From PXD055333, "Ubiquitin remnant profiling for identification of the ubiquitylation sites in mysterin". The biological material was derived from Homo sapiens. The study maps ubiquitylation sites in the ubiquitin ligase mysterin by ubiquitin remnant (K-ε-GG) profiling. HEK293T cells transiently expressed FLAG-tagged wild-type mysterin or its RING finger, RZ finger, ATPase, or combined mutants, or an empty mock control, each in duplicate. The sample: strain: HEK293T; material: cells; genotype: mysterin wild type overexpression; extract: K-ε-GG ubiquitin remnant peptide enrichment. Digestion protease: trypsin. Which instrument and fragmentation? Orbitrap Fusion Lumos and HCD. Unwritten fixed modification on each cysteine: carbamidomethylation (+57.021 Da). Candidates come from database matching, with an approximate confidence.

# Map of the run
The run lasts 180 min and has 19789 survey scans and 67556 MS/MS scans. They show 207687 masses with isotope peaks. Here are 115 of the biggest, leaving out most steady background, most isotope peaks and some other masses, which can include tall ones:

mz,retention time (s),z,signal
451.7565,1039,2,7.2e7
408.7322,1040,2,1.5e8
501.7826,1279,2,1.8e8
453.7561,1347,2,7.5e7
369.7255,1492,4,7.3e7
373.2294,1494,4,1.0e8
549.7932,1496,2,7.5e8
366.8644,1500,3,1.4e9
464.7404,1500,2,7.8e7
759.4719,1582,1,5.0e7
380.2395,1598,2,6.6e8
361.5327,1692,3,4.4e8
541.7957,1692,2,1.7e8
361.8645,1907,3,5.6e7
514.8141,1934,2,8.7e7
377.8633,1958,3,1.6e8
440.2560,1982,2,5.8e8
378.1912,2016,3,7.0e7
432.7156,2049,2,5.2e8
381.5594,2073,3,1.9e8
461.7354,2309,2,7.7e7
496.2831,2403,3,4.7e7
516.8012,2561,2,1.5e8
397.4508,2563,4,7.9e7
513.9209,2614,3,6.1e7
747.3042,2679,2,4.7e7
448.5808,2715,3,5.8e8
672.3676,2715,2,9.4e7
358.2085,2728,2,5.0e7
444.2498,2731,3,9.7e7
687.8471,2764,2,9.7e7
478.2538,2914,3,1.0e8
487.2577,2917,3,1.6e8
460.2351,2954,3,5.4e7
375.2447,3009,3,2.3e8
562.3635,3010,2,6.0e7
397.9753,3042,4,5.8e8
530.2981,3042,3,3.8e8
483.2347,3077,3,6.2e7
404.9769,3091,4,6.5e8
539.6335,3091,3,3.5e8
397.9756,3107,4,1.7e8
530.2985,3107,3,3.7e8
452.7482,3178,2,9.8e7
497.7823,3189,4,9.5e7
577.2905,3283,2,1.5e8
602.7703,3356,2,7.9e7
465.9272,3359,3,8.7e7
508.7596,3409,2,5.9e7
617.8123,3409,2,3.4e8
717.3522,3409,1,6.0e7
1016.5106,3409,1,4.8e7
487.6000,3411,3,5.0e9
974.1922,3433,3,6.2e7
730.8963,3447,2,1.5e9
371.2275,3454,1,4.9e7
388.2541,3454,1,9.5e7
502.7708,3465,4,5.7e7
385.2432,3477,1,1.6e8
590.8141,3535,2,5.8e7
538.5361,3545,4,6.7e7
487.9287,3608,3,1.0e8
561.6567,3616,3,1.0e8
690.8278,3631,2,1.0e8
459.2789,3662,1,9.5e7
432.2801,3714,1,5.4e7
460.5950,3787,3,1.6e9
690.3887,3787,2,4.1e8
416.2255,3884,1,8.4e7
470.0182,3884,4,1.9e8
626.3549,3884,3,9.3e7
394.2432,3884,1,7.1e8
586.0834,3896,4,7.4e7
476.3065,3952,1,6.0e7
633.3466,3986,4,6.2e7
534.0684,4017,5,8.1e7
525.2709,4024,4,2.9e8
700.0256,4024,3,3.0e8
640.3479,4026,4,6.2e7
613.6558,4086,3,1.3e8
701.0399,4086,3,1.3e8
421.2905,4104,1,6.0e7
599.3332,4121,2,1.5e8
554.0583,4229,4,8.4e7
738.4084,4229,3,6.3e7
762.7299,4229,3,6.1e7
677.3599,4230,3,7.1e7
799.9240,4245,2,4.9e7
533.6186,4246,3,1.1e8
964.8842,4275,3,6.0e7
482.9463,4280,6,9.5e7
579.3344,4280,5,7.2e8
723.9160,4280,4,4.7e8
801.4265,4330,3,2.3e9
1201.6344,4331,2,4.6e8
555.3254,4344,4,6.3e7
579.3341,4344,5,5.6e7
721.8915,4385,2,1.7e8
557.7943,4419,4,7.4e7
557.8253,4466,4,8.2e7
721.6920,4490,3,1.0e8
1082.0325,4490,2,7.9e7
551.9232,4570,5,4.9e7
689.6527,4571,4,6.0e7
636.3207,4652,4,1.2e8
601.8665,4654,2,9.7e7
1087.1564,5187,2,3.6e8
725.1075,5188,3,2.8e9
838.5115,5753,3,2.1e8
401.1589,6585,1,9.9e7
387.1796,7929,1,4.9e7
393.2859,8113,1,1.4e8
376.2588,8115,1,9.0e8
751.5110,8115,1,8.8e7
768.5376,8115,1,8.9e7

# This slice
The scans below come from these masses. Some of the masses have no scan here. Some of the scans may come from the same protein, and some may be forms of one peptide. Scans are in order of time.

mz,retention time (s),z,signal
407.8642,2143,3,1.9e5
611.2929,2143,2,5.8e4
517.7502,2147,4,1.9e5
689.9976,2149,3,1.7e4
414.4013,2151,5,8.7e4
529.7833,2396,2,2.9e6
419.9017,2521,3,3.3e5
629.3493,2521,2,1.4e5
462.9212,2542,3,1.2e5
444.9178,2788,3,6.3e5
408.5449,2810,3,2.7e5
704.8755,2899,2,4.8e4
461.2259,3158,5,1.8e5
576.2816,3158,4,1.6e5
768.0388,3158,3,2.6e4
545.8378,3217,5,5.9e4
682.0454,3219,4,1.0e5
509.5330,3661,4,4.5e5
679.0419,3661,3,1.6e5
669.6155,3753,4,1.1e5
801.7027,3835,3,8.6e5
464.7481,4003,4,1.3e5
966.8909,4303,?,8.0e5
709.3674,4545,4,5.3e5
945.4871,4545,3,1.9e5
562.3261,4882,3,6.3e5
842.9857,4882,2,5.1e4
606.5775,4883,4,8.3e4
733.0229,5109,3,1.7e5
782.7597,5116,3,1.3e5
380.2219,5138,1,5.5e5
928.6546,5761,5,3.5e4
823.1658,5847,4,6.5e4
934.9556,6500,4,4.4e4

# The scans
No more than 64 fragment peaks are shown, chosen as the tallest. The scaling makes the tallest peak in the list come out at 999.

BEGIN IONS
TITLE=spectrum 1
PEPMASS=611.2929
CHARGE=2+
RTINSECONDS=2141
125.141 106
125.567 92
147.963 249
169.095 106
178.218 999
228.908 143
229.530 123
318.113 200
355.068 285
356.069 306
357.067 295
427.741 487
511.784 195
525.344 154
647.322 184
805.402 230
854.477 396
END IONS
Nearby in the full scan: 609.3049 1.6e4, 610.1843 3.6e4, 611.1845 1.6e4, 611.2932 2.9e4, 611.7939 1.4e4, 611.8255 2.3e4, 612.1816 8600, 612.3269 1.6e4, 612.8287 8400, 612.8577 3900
Proposed peptide: MADVSAEEK[GG]K
ID confidence: 0.55
Ions assigned:
318.11,b(3)
805.40,y(6)

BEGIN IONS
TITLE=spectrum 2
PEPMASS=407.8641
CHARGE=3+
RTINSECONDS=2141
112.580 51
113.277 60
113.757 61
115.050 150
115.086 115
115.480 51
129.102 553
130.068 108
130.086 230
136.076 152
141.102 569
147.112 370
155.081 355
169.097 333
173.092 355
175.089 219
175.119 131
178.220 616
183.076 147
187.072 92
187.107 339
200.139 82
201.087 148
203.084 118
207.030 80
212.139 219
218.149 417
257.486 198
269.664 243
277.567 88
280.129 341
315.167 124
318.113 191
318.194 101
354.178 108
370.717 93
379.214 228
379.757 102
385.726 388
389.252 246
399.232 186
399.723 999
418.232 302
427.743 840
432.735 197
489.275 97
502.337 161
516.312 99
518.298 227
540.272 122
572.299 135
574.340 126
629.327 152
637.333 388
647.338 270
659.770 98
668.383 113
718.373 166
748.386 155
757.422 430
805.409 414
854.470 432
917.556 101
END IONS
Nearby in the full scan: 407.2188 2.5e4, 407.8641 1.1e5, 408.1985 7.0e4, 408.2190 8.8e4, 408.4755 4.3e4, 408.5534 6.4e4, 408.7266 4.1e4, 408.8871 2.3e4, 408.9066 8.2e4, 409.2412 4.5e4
Proposed peptide: MADVSAEEK[GG]K
ID confidence: 0.99
Ions assigned:
129.10,y(1)-18
130.09,y(1)-17
147.11,y(1)
175.09,a(2)
203.08,b(2)
315.17,y(4)-18(2+)
318.11,b(3)
389.25,y(2)
518.30,y(3)
629.33,y(4)-18
647.34,y(4)
718.37,y(5)
805.41,y(6)

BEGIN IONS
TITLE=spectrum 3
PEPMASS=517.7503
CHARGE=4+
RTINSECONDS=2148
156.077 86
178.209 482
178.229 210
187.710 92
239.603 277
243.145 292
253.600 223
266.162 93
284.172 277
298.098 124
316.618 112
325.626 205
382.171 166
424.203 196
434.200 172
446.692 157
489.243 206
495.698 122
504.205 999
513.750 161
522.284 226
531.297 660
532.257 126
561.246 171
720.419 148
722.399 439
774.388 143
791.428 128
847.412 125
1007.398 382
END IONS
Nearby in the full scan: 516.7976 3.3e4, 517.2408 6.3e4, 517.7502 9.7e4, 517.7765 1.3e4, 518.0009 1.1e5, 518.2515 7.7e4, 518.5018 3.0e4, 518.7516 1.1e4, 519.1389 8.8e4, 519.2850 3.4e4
Proposed peptide: HCAHGSLEDPK[GG]SITHHK
ID confidence: 0.99
Ions assigned:
253.60,b(4)(2+)
266.16,y(2)-18
284.17,y(2)
298.10,b(2)
316.62,b(6)-18(2+)
325.63,b(6)(2+)
382.17,b(7)(2+)
446.69,b(8)(2+)
504.21,b(9)(2+)
522.28,y(4)
531.30,y(8)(2+)
722.40,y(6)
1007.40,b(9)

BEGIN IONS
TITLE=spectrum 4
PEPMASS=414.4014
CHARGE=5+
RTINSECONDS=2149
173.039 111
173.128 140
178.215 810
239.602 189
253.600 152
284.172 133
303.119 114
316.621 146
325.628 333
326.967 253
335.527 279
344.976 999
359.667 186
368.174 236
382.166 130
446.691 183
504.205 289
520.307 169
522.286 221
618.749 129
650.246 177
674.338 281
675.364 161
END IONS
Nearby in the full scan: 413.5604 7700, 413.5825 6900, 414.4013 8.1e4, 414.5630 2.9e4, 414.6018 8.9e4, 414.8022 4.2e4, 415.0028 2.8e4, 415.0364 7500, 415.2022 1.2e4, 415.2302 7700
The same neutral mass as scan 3, at another charge and at about the same time. Shared peaks include that scan's b(4)(2+), b(6)(2+), b(7)(2+), b(8)(2+), b(9)(2+) and y(2).
Proposed peptide: HCAHGSLEDPK[GG]SITHHK
ID confidence: 0.85
Ions assigned:
253.60,b(4)(2+)
284.17,y(2)
316.62,b(6)-18(2+)
325.63,b(6)(2+)
382.17,b(7)(2+)
446.69,b(8)(2+)
504.21,b(9)(2+)
650.25,b(6)

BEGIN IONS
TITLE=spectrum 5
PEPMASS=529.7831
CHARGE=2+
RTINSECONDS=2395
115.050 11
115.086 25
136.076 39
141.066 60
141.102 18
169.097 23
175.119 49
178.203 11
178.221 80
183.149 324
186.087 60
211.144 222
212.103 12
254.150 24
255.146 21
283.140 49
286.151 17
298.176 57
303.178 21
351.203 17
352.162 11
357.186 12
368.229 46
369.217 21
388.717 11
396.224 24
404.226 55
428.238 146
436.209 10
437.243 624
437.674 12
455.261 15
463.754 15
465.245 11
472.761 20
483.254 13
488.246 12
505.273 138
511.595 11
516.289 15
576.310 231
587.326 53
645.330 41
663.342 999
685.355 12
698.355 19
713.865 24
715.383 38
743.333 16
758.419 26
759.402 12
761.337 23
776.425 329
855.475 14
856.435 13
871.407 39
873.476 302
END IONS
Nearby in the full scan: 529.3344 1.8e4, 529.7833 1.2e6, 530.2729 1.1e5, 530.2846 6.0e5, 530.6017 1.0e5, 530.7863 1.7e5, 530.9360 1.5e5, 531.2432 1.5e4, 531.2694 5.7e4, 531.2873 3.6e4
Proposed peptide: GGAPLSATTQR
ID confidence: 0.99
Ions assigned:
115.05,b(2)
141.10,AP-28 internal
169.10,AP internal
175.12,y(1)
183.15,PL-28 internal
186.09,b(3)
211.14,PL internal
255.15,a(4)
283.14,b(4)
286.15,y(2)-17
298.18,PLS internal
303.18,y(2)
368.23,a(5)
388.72,y(7)(2+)
396.22,b(5)
404.23,y(3)
428.24,y(8)-18(2+)
437.24,y(8)(2+)
455.26,a(6)
463.75,y(9)-18(2+)
465.25,b(6)-18
472.76,y(9)(2+)
483.25,b(6)
488.25,y(4)-17
505.27,y(4)
576.31,y(5)
645.33,y(6)-18
663.34,y(6)
758.42,y(7)-18
759.40,y(7)-17
776.43,y(7)
855.48,y(8)-18
873.48,y(8)

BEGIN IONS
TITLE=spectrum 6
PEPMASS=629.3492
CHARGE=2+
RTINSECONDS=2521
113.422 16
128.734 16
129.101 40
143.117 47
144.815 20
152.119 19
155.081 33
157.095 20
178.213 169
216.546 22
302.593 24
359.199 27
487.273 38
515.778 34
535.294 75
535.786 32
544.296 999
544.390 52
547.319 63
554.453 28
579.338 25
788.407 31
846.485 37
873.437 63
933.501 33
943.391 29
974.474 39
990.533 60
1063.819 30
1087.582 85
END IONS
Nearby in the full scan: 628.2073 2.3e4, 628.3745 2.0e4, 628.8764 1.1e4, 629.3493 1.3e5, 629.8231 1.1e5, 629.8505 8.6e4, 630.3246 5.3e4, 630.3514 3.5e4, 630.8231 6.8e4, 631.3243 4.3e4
Proposed peptide: GLPGSGK[GG]STLAR
ID confidence: 0.90
Ions assigned:
143.12,a(2)
155.08,PG internal
535.29,y(10)-18(2+)
535.79,y(10)-17(2+)
544.30,y(10)(2+)
547.32,y(5)
846.49,y(7)
933.50,y(8)
990.53,y(9)
1087.58,y(10)

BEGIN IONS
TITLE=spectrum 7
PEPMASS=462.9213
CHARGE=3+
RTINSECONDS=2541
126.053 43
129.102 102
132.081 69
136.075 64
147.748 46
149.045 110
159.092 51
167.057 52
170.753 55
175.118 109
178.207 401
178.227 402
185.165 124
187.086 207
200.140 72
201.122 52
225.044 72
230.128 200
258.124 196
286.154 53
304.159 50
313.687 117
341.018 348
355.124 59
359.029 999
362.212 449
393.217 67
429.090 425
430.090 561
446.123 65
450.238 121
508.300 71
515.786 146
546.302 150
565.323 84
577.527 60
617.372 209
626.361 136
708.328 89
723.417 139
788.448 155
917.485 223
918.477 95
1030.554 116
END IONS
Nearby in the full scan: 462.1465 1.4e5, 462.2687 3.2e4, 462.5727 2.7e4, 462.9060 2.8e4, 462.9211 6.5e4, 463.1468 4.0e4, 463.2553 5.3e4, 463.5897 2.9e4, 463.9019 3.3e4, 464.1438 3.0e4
Proposed peptide: AWVLEK[GG]K[GG]ER
ID confidence: 0.90
Ions assigned:
159.09,imm W
175.12,y(1)
230.13,a(2)
258.12,b(2)
286.15,y(2)-18
304.16,y(2)
450.24,y(5)-18(2+)
515.79,y(6)(2+)
546.30,y(3)
565.32,y(7)(2+)
788.45,y(4)
917.49,y(5)
1030.55,y(6)

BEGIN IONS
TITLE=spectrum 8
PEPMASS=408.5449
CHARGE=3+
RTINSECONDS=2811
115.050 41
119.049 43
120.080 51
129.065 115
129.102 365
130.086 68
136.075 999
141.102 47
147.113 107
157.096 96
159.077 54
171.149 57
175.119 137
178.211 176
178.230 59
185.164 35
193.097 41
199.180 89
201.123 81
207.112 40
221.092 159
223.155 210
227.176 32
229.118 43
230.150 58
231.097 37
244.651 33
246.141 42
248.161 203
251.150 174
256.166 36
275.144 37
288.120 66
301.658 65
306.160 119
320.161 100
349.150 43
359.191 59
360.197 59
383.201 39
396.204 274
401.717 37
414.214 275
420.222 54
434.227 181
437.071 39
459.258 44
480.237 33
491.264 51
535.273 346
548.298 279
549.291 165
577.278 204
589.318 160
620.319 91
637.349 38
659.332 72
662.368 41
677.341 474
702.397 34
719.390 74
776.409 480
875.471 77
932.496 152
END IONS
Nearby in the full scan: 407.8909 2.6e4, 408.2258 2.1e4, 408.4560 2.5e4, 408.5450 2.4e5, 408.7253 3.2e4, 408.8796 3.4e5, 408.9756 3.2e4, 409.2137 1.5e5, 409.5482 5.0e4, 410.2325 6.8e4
Proposed peptide: GAYGVVEK[GG]MR
ID confidence: 0.99
Ions assigned:
129.07,b(2)
136.08,imm Y
175.12,y(1)
256.17,GVV internal
306.16,y(2)
320.16,YGV internal
349.15,b(4)
548.30,y(3)
659.33,y(4)-18
677.34,y(4)
776.41,y(5)
875.47,y(6)
932.50,y(7)

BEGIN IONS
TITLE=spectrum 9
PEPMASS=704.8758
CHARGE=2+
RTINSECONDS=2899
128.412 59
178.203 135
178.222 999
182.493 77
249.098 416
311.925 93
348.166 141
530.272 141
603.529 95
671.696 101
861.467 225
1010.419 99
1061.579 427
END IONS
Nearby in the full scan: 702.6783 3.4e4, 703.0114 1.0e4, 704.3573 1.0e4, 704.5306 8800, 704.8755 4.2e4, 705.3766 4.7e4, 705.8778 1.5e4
Proposed peptide: [Gln->pyro-Glu]-QHVSIIEK[GG]ETK
ID confidence: 0.70
Alternatives: [Gln->pyro-Glu]-QHVSIIEKETK[GG] [0.20]
Positional isomers that this scan does not fully resolve.
Ions assigned (top candidate):
249.10,b(2)
348.17,b(3)
530.27,b(5)-18
861.47,y(6)
1061.58,y(8)

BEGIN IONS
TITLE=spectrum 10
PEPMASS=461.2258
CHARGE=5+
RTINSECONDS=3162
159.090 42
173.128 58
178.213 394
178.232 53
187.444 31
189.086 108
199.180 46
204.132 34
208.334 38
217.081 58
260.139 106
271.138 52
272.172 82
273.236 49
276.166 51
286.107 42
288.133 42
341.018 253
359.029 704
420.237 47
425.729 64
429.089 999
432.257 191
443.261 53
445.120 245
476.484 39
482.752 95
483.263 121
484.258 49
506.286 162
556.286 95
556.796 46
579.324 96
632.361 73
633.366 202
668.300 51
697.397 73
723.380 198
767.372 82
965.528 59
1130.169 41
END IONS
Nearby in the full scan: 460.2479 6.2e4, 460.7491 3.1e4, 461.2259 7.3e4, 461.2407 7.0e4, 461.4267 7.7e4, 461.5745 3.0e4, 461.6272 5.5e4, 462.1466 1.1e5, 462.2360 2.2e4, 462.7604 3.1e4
Proposed peptide: LK[GG]NWEEGGYFNTDKPHPR
ID confidence: 0.90
Ions assigned:
159.09,imm W
272.17,y(2)
425.73,y(7)(2+)
482.75,y(8)(2+)
506.29,y(4)
556.29,y(9)(2+)

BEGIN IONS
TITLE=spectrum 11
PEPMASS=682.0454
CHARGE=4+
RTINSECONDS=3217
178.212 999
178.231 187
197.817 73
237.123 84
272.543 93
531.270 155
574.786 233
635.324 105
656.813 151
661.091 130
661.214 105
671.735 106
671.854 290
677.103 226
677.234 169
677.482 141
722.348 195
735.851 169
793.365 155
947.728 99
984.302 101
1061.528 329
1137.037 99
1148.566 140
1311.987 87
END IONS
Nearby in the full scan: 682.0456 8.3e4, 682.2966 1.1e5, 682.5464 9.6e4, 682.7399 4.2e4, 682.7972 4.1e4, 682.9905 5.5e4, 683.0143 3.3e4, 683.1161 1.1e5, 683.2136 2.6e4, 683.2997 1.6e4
Proposed peptide: EK[GG]TYSECEDGTYSPEISWHHR
ID confidence: 0.90
Ions assigned:
237.12,b(3)(2+)
531.27,y(8)(2+)
574.79,y(9)(2+)
635.32,y(4)
722.35,y(5)
1061.53,y(8)
1148.57,y(9)

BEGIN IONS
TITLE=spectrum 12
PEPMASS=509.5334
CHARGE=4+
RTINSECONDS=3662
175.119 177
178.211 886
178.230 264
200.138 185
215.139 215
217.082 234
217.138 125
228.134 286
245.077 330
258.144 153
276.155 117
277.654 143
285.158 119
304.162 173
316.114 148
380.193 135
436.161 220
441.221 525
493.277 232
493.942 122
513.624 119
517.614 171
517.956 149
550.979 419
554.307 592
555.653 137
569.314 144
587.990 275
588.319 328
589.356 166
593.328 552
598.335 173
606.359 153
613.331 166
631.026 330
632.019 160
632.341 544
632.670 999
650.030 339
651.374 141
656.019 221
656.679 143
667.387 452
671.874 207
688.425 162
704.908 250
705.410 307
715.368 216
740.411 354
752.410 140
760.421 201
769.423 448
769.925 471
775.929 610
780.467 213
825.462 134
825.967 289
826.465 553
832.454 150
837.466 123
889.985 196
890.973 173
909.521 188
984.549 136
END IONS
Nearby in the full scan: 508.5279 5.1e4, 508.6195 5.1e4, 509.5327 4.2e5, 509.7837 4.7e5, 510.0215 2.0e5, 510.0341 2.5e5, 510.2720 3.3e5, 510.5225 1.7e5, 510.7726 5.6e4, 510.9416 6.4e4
Proposed peptide: SGLNIAHFK[GG]QHVSIIEK
ID confidence: 0.99
Ions assigned:
258.14,b(3)
276.16,y(2)
285.16,GLN internal
493.94,y(11)(3+)
517.61,y(12)(3+)
589.36,y(5)
593.33,y(14)(3+)
598.34,y(9)(2+)
631.03,y(15)(3+)
650.03,y(16)(3+)
671.87,y(10)(2+)
688.43,y(6)
715.37,b(12)-17(2+)
740.41,y(11)(2+)
775.93,y(12)(2+)
832.45,y(13)(2+)

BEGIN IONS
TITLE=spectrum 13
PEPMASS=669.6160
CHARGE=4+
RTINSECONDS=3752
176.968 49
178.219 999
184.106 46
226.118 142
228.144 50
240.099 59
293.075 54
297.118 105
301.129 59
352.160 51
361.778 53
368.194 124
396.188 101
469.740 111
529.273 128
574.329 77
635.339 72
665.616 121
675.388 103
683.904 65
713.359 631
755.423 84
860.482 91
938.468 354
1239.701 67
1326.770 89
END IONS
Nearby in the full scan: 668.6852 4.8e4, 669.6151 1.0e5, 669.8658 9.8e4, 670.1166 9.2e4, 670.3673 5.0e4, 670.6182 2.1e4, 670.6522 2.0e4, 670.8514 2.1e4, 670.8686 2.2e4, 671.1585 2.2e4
Proposed peptide: QQGVLALRPYLQK[GG]QPQPSPAEGR
ID confidence: 0.60
Ions assigned:
226.12,QP internal
240.10,b(2)-17
297.12,b(3)-17
396.19,b(4)-17
469.74,y(9)(2+)
529.27,y(5)
675.39,b(12)-18(2+)
713.36,y(7)
860.48,b(14)-18(2+)
938.47,y(9)
1239.70,b(11)

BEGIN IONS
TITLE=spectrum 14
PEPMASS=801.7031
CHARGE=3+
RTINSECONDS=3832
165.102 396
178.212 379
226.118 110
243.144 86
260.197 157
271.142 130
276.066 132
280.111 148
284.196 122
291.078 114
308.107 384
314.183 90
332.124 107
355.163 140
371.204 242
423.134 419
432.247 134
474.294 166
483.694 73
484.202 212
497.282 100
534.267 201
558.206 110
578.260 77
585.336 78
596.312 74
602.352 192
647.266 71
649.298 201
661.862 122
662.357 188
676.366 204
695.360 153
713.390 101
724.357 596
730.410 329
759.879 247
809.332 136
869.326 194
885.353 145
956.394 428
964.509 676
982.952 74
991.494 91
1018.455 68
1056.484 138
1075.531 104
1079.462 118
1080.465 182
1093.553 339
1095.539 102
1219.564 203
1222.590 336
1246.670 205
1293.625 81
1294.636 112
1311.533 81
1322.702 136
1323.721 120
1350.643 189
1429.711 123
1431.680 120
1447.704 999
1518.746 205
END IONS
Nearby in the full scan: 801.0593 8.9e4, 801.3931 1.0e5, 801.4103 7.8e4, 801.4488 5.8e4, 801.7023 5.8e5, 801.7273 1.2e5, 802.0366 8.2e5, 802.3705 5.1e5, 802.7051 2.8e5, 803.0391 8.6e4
Proposed peptide: FCDYGK[GG]APGAEEYAQQDVLK
ID confidence: 0.99
Ions assigned:
226.12,APG internal
260.20,y(2)
276.07,CD internal
280.11,a(2)
308.11,b(2)
314.18,K[GG]A internal
355.16,PGAE internal
371.20,GK[GG]A internal
423.13,b(3)
474.29,y(4)
484.20,PGAEE internal
534.27,YGK[GG]A internal
578.26,DYGK[GG] internal
602.35,y(5)
647.27,b(11)-17(2+)
713.39,y(6)-17
724.36,y(13)(2+)
730.41,y(6)
759.88,y(14)(2+)
885.35,b(6)
956.39,b(7)
964.51,y(8)
1075.53,y(9)-18
1093.55,y(9)
1222.59,y(10)
1293.63,y(11)
1294.64,y(11) M+1
1350.64,y(12)
1429.71,y(13)-18
1447.70,y(13)
1518.75,y(14)

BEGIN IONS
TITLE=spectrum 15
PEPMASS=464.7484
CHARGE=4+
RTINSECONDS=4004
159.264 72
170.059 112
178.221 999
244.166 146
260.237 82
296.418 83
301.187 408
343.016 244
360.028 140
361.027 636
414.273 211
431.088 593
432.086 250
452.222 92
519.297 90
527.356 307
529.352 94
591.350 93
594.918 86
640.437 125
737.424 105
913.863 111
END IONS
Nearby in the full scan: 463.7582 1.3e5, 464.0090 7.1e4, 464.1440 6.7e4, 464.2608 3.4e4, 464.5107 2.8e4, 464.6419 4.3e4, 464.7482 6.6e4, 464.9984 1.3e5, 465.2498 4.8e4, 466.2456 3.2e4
Proposed peptide: WSHEAEFSK[GG]ILIGPK
ID confidence: 0.90
Ions assigned:
244.17,y(2)
301.19,y(3)
414.27,y(4)
527.36,y(5)
640.44,y(6)

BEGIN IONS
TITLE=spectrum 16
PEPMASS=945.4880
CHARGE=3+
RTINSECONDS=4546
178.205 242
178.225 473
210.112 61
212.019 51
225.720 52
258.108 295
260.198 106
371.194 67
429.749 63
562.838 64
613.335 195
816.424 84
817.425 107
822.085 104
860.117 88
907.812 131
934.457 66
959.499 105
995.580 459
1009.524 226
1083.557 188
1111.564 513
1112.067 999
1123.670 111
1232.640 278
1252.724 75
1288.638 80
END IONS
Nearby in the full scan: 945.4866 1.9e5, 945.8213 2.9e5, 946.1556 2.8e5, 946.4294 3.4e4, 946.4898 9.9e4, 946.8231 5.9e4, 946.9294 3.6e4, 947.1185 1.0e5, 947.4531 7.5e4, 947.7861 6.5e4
Proposed peptide: AGEIK[GG]GFTGIDSEYEKPEAPELVLK
ID confidence: 0.90
Ions assigned:
258.11,b(3)
260.20,y(2)
371.19,b(4)
613.34,b(5)
816.42,y(14)(2+)
817.43,b(7)
995.58,y(9)
1009.52,y(18)(2+)
1111.56,y(20)(2+)
1112.07,y(20)(2+) M+1
1123.67,y(10)
1232.64,y(21)(2+)
1252.72,y(11)

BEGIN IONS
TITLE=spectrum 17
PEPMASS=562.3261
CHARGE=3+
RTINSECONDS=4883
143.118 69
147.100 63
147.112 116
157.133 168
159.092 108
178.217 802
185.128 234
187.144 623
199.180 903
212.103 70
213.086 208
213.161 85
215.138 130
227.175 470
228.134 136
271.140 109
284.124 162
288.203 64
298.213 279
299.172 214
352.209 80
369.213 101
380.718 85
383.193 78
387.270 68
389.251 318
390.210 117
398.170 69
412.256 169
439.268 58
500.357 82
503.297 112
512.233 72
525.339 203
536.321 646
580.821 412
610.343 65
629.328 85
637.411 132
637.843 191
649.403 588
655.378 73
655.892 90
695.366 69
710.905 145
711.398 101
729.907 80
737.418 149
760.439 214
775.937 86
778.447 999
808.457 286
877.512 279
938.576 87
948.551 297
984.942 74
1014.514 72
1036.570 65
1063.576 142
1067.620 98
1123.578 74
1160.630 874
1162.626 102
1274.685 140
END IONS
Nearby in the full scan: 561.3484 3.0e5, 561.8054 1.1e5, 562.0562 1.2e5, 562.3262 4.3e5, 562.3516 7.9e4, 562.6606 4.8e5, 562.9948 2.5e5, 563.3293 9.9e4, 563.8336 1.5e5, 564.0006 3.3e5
Proposed peptide: LLALNPDAVELFK[GG]K
ID confidence: 0.98
Ions assigned:
147.11,y(1)
157.13,LA-28 internal
185.13,LA internal
199.18,a(2)
212.10,NP internal
213.09,PD internal
227.18,b(2)
228.13,LN internal
284.12,PDA internal
298.21,b(3)
299.17,ALN internal
380.72,y(5)-18(2+)
383.19,PDAV internal
389.25,y(2)
398.17,NPDA internal
412.26,LALN internal
439.27,y(6)(2+)
503.30,LFK[GG] internal
512.23,PDAVE internal
525.34,b(5)
536.32,y(3)
580.82,y(9)(2+)
629.33,y(10)-17(2+)
637.84,y(10)(2+)
649.40,y(4)
729.91,y(12)(2+)
737.42,b(7)
760.44,y(5)-18
778.45,y(5)
808.46,b(8)
877.51,y(6)
948.55,y(7)
1036.57,b(10)
1063.58,y(8)
1160.63,y(9)
1274.69,y(10)

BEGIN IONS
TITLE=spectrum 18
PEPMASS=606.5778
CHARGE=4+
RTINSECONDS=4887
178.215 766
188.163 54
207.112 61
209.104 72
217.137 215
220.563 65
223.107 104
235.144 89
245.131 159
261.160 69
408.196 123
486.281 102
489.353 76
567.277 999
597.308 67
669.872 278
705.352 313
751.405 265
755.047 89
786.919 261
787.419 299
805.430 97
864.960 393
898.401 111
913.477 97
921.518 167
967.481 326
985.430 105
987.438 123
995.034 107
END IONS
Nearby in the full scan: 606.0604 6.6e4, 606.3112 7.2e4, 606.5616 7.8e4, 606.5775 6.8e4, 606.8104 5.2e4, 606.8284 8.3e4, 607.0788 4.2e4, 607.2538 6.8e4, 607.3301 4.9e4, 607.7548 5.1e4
Proposed peptide: YSALFLGVAYGATRYNYLKPR
ID confidence: 0.90
Ions assigned:
223.11,a(2)
669.87,y(11)(2+)
751.41,y(12)(2+)
786.92,y(13)(2+)
787.42,y(13)(2+) M+1
864.96,y(15)(2+)
921.52,y(16)(2+)
995.03,y(17)(2+)

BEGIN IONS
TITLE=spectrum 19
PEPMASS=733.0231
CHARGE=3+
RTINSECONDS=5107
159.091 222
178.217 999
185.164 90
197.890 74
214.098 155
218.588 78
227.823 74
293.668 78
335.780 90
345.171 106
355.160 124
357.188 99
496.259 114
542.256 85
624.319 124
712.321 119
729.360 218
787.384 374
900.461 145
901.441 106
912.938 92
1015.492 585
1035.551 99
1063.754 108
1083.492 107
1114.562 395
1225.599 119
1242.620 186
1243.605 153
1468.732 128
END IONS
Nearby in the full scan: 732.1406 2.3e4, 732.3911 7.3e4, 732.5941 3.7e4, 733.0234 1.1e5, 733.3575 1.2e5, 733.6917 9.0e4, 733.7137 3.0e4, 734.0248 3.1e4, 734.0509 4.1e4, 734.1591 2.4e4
Proposed peptide: WWK[GG]NPEQVDLYQFMAK
ID confidence: 0.99
Ions assigned:
159.09,imm W
345.17,a(2)
355.16,b(2)-18
357.19,K[GG]N internal
496.26,y(4)
542.26,b(7)(2+)
624.32,y(5)
712.32,b(4)-17
729.36,b(4)
787.38,y(6)
900.46,y(7)
912.94,y(14)(2+)
1015.49,y(8)
1083.49,b(7)
1114.56,y(9)
1225.60,y(10)-17
1242.62,y(10)
1468.73,y(12)

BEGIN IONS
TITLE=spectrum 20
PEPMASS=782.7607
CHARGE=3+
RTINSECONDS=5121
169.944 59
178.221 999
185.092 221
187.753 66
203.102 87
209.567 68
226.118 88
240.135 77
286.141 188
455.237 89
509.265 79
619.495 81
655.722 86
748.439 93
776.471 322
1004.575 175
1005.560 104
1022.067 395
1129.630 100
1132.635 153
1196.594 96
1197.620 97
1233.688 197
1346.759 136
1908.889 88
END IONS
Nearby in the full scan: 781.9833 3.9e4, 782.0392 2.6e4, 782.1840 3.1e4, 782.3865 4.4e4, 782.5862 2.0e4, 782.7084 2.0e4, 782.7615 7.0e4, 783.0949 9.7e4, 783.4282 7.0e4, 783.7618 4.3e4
Proposed peptide: TTTPQQTK[GG]ITQDIFQQLLK
ID confidence: 0.90
Ions assigned:
185.09,b(2)-18
203.10,b(2)
226.12,PQ internal
286.14,b(3)-18
776.47,y(6)
1004.58,y(8)
1022.07,y(16)(2+)
1132.64,y(9)
1197.62,b(10)-17
1233.69,y(10)
1346.76,y(11)

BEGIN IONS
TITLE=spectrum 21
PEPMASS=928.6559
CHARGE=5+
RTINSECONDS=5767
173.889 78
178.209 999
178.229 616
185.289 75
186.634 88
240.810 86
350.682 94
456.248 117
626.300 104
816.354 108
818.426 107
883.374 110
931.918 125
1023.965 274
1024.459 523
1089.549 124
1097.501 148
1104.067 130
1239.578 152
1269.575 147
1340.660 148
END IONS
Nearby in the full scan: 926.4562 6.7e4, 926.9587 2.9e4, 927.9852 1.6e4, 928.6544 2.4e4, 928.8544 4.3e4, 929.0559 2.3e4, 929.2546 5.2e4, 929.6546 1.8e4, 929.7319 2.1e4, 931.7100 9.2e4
Proposed peptide: MK[GG]QHAAVLEEGVLNPETTVVAIFPSPMMYAGPTEVQWHCR at M+1
ID confidence: 0.60
Ions assigned:
626.30,b(10)(2+)
883.37,y(14)(2+)
931.92,y(15)(2+)
1023.97,y(17)(2+)
1024.46,y(17)(2+) M+1
1097.50,y(18)(2+)
1269.58,y(10)

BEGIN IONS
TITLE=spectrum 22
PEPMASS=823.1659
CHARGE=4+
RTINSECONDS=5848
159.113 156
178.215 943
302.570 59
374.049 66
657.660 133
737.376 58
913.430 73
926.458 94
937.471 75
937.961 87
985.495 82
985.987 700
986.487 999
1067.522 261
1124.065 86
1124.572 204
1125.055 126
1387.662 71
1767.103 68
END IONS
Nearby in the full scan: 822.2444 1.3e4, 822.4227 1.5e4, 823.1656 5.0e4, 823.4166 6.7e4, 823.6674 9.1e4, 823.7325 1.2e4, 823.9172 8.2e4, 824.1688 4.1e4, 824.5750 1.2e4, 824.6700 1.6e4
Proposed peptide: SVNSLDGLASVLYPGCDTLDKVFTYAK[GG]NK
ID confidence: 0.30
Alternatives: SVNSLDGLASVLYPGCDTLDK[GG]VFTYAKNK [0.20]; SVNSLDGLASVLYPGCDTLDKVFTYAKNK[GG] [0.05]
Positional isomers that this scan does not fully resolve.
Ions assigned (top candidate):
159.11,a(2)
657.66,y(16)(3+)
926.46,b(10)-18
937.47,y(15)(2+)
985.99,y(16)(2+)
986.49,y(16)(2+) M+1
1067.52,y(17)(2+)
1124.07,y(18)(2+)
1124.57,y(18)(2+) M+1

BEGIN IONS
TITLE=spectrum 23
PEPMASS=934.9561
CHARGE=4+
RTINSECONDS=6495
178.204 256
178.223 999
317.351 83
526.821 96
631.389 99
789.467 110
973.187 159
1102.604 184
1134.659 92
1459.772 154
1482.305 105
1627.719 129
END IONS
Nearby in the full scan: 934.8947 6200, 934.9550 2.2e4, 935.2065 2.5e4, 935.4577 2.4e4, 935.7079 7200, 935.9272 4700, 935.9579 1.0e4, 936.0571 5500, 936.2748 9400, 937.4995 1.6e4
Proposed peptide: GLCDNMEPETFLDHEMVFLLK[GG]GQQASPFVLR at M+1
ID confidence: 0.60
Ions assigned:
631.39,y(5)
789.47,y(7)
1102.60,y(10)

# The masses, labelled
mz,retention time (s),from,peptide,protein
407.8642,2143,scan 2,MADVSAEEK[GG]K,UBAC1
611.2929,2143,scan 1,MADVSAEEK[GG]K (uncertain),"UBAC1, if the peptide is right"
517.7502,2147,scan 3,HCAHGSLEDPK[GG]SITHHK,UBAC1
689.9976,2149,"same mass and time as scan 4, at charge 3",HCAHGSLEDPK[GG]SITHHK,UBAC1
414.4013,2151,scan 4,HCAHGSLEDPK[GG]SITHHK,UBAC1
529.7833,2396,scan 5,GGAPLSATTQR,ACSL3
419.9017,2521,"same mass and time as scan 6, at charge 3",GLPGSGK[GG]STLAR,CNP
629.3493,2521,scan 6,GLPGSGK[GG]STLAR,CNP
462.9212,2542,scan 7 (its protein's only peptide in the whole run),AWVLEK[GG]K[GG]ER,BUD23 (rests on one peptide)
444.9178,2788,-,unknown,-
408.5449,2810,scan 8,GAYGVVEK[GG]MR,MAP2K6
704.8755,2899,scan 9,[Gln->pyro-Glu]-QHVSIIEK[GG]ETK (site uncertain),CYP51A1
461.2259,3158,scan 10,LK[GG]NWEEGGYFNTDKPHPR,ACSL3
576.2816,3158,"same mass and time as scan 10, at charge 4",LK[GG]NWEEGGYFNTDKPHPR,ACSL3
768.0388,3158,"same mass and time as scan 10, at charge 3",LK[GG]NWEEGGYFNTDKPHPR,ACSL3
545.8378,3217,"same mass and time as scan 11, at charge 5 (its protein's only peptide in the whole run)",EK[GG]TYSECEDGTYSPEISWHHR,PTDSS1 (rests on one peptide)
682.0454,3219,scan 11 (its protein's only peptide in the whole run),EK[GG]TYSECEDGTYSPEISWHHR,PTDSS1 (rests on one peptide)
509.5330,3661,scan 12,SGLNIAHFK[GG]QHVSIIEK,CYP51A1
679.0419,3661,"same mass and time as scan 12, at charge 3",SGLNIAHFK[GG]QHVSIIEK,CYP51A1
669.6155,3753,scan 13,QQGVLALRPYLQK[GG]QPQPSPAEGR (uncertain),"MARS1, if the peptide is right"
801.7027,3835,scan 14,FCDYGK[GG]APGAEEYAQQDVLK,CNP
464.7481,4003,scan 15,WSHEAEFSK[GG]ILIGPK,DAGLB
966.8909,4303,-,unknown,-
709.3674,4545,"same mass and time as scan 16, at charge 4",AGEIK[GG]GFTGIDSEYEKPEAPELVLK,PAPSS1
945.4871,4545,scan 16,AGEIK[GG]GFTGIDSEYEKPEAPELVLK,PAPSS1
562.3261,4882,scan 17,LLALNPDAVELFK[GG]K,UBAC1
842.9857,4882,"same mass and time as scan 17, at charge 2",LLALNPDAVELFK[GG]K,UBAC1
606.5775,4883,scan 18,YSALFLGVAYGATRYNYLKPR,ATP5ME
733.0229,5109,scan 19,WWK[GG]NPEQVDLYQFMAK,MARS1
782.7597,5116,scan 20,TTTPQQTK[GG]ITQDIFQQLLK,MARS1
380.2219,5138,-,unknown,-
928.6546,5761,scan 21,MK[GG]QHAAVLEEGVLNPETTVVAIFPSPMMYAGPTEVQWHCR at M+1 (uncertain),"PAPSS1, if the peptide is right"
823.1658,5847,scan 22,SVNSLDGLASVLYPGCDTLDKVFTYAK[GG]NK (only a guess),"ACSL3, if the peptide is right"
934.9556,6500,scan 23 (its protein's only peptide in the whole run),GLCDNMEPETFLDHEMVFLLK[GG]GQQASPFVLR at M+1 (uncertain),"MED18, if the peptide is right (rests on one peptide)"

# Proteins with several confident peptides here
- Scans 2, 3, 4 and 17: 3 peptides of Ubiquitin-associated domain-containing protein 1 (UBAC1, Q9BSL1). These scans cover residues 46-62, 103-112 and 166-179 of its 405 residues. Scan 1 may belong here too.
- Scans 5 and 10: 2 peptides of Fatty acid CoA ligase Acsl3 (ACSL3, O95573). These scans cover residues 451-461 and 508-525 of its 720 residues. Scan 22 may belong here too.
- Scans 6 and 14: 2 peptides of 2',3'-cyclic-nucleotide 3'-phosphodiesterase (CNP, P09543). These scans cover residues 57-68 and 256-275 of its 421 residues.
- Scans 9 and 12: 2 peptides of Lanosterol 14-alpha demethylase (CYP51A1, Q16850). These scans cover residues 167-186 of its 509 residues.
- Scans 19 and 20: 2 peptides of Methionine--tRNA ligase, cytoplasmic (MARS1, P56192). These scans cover residues 357-375 and 539-554 of its 900 residues. Scan 13 may belong here too.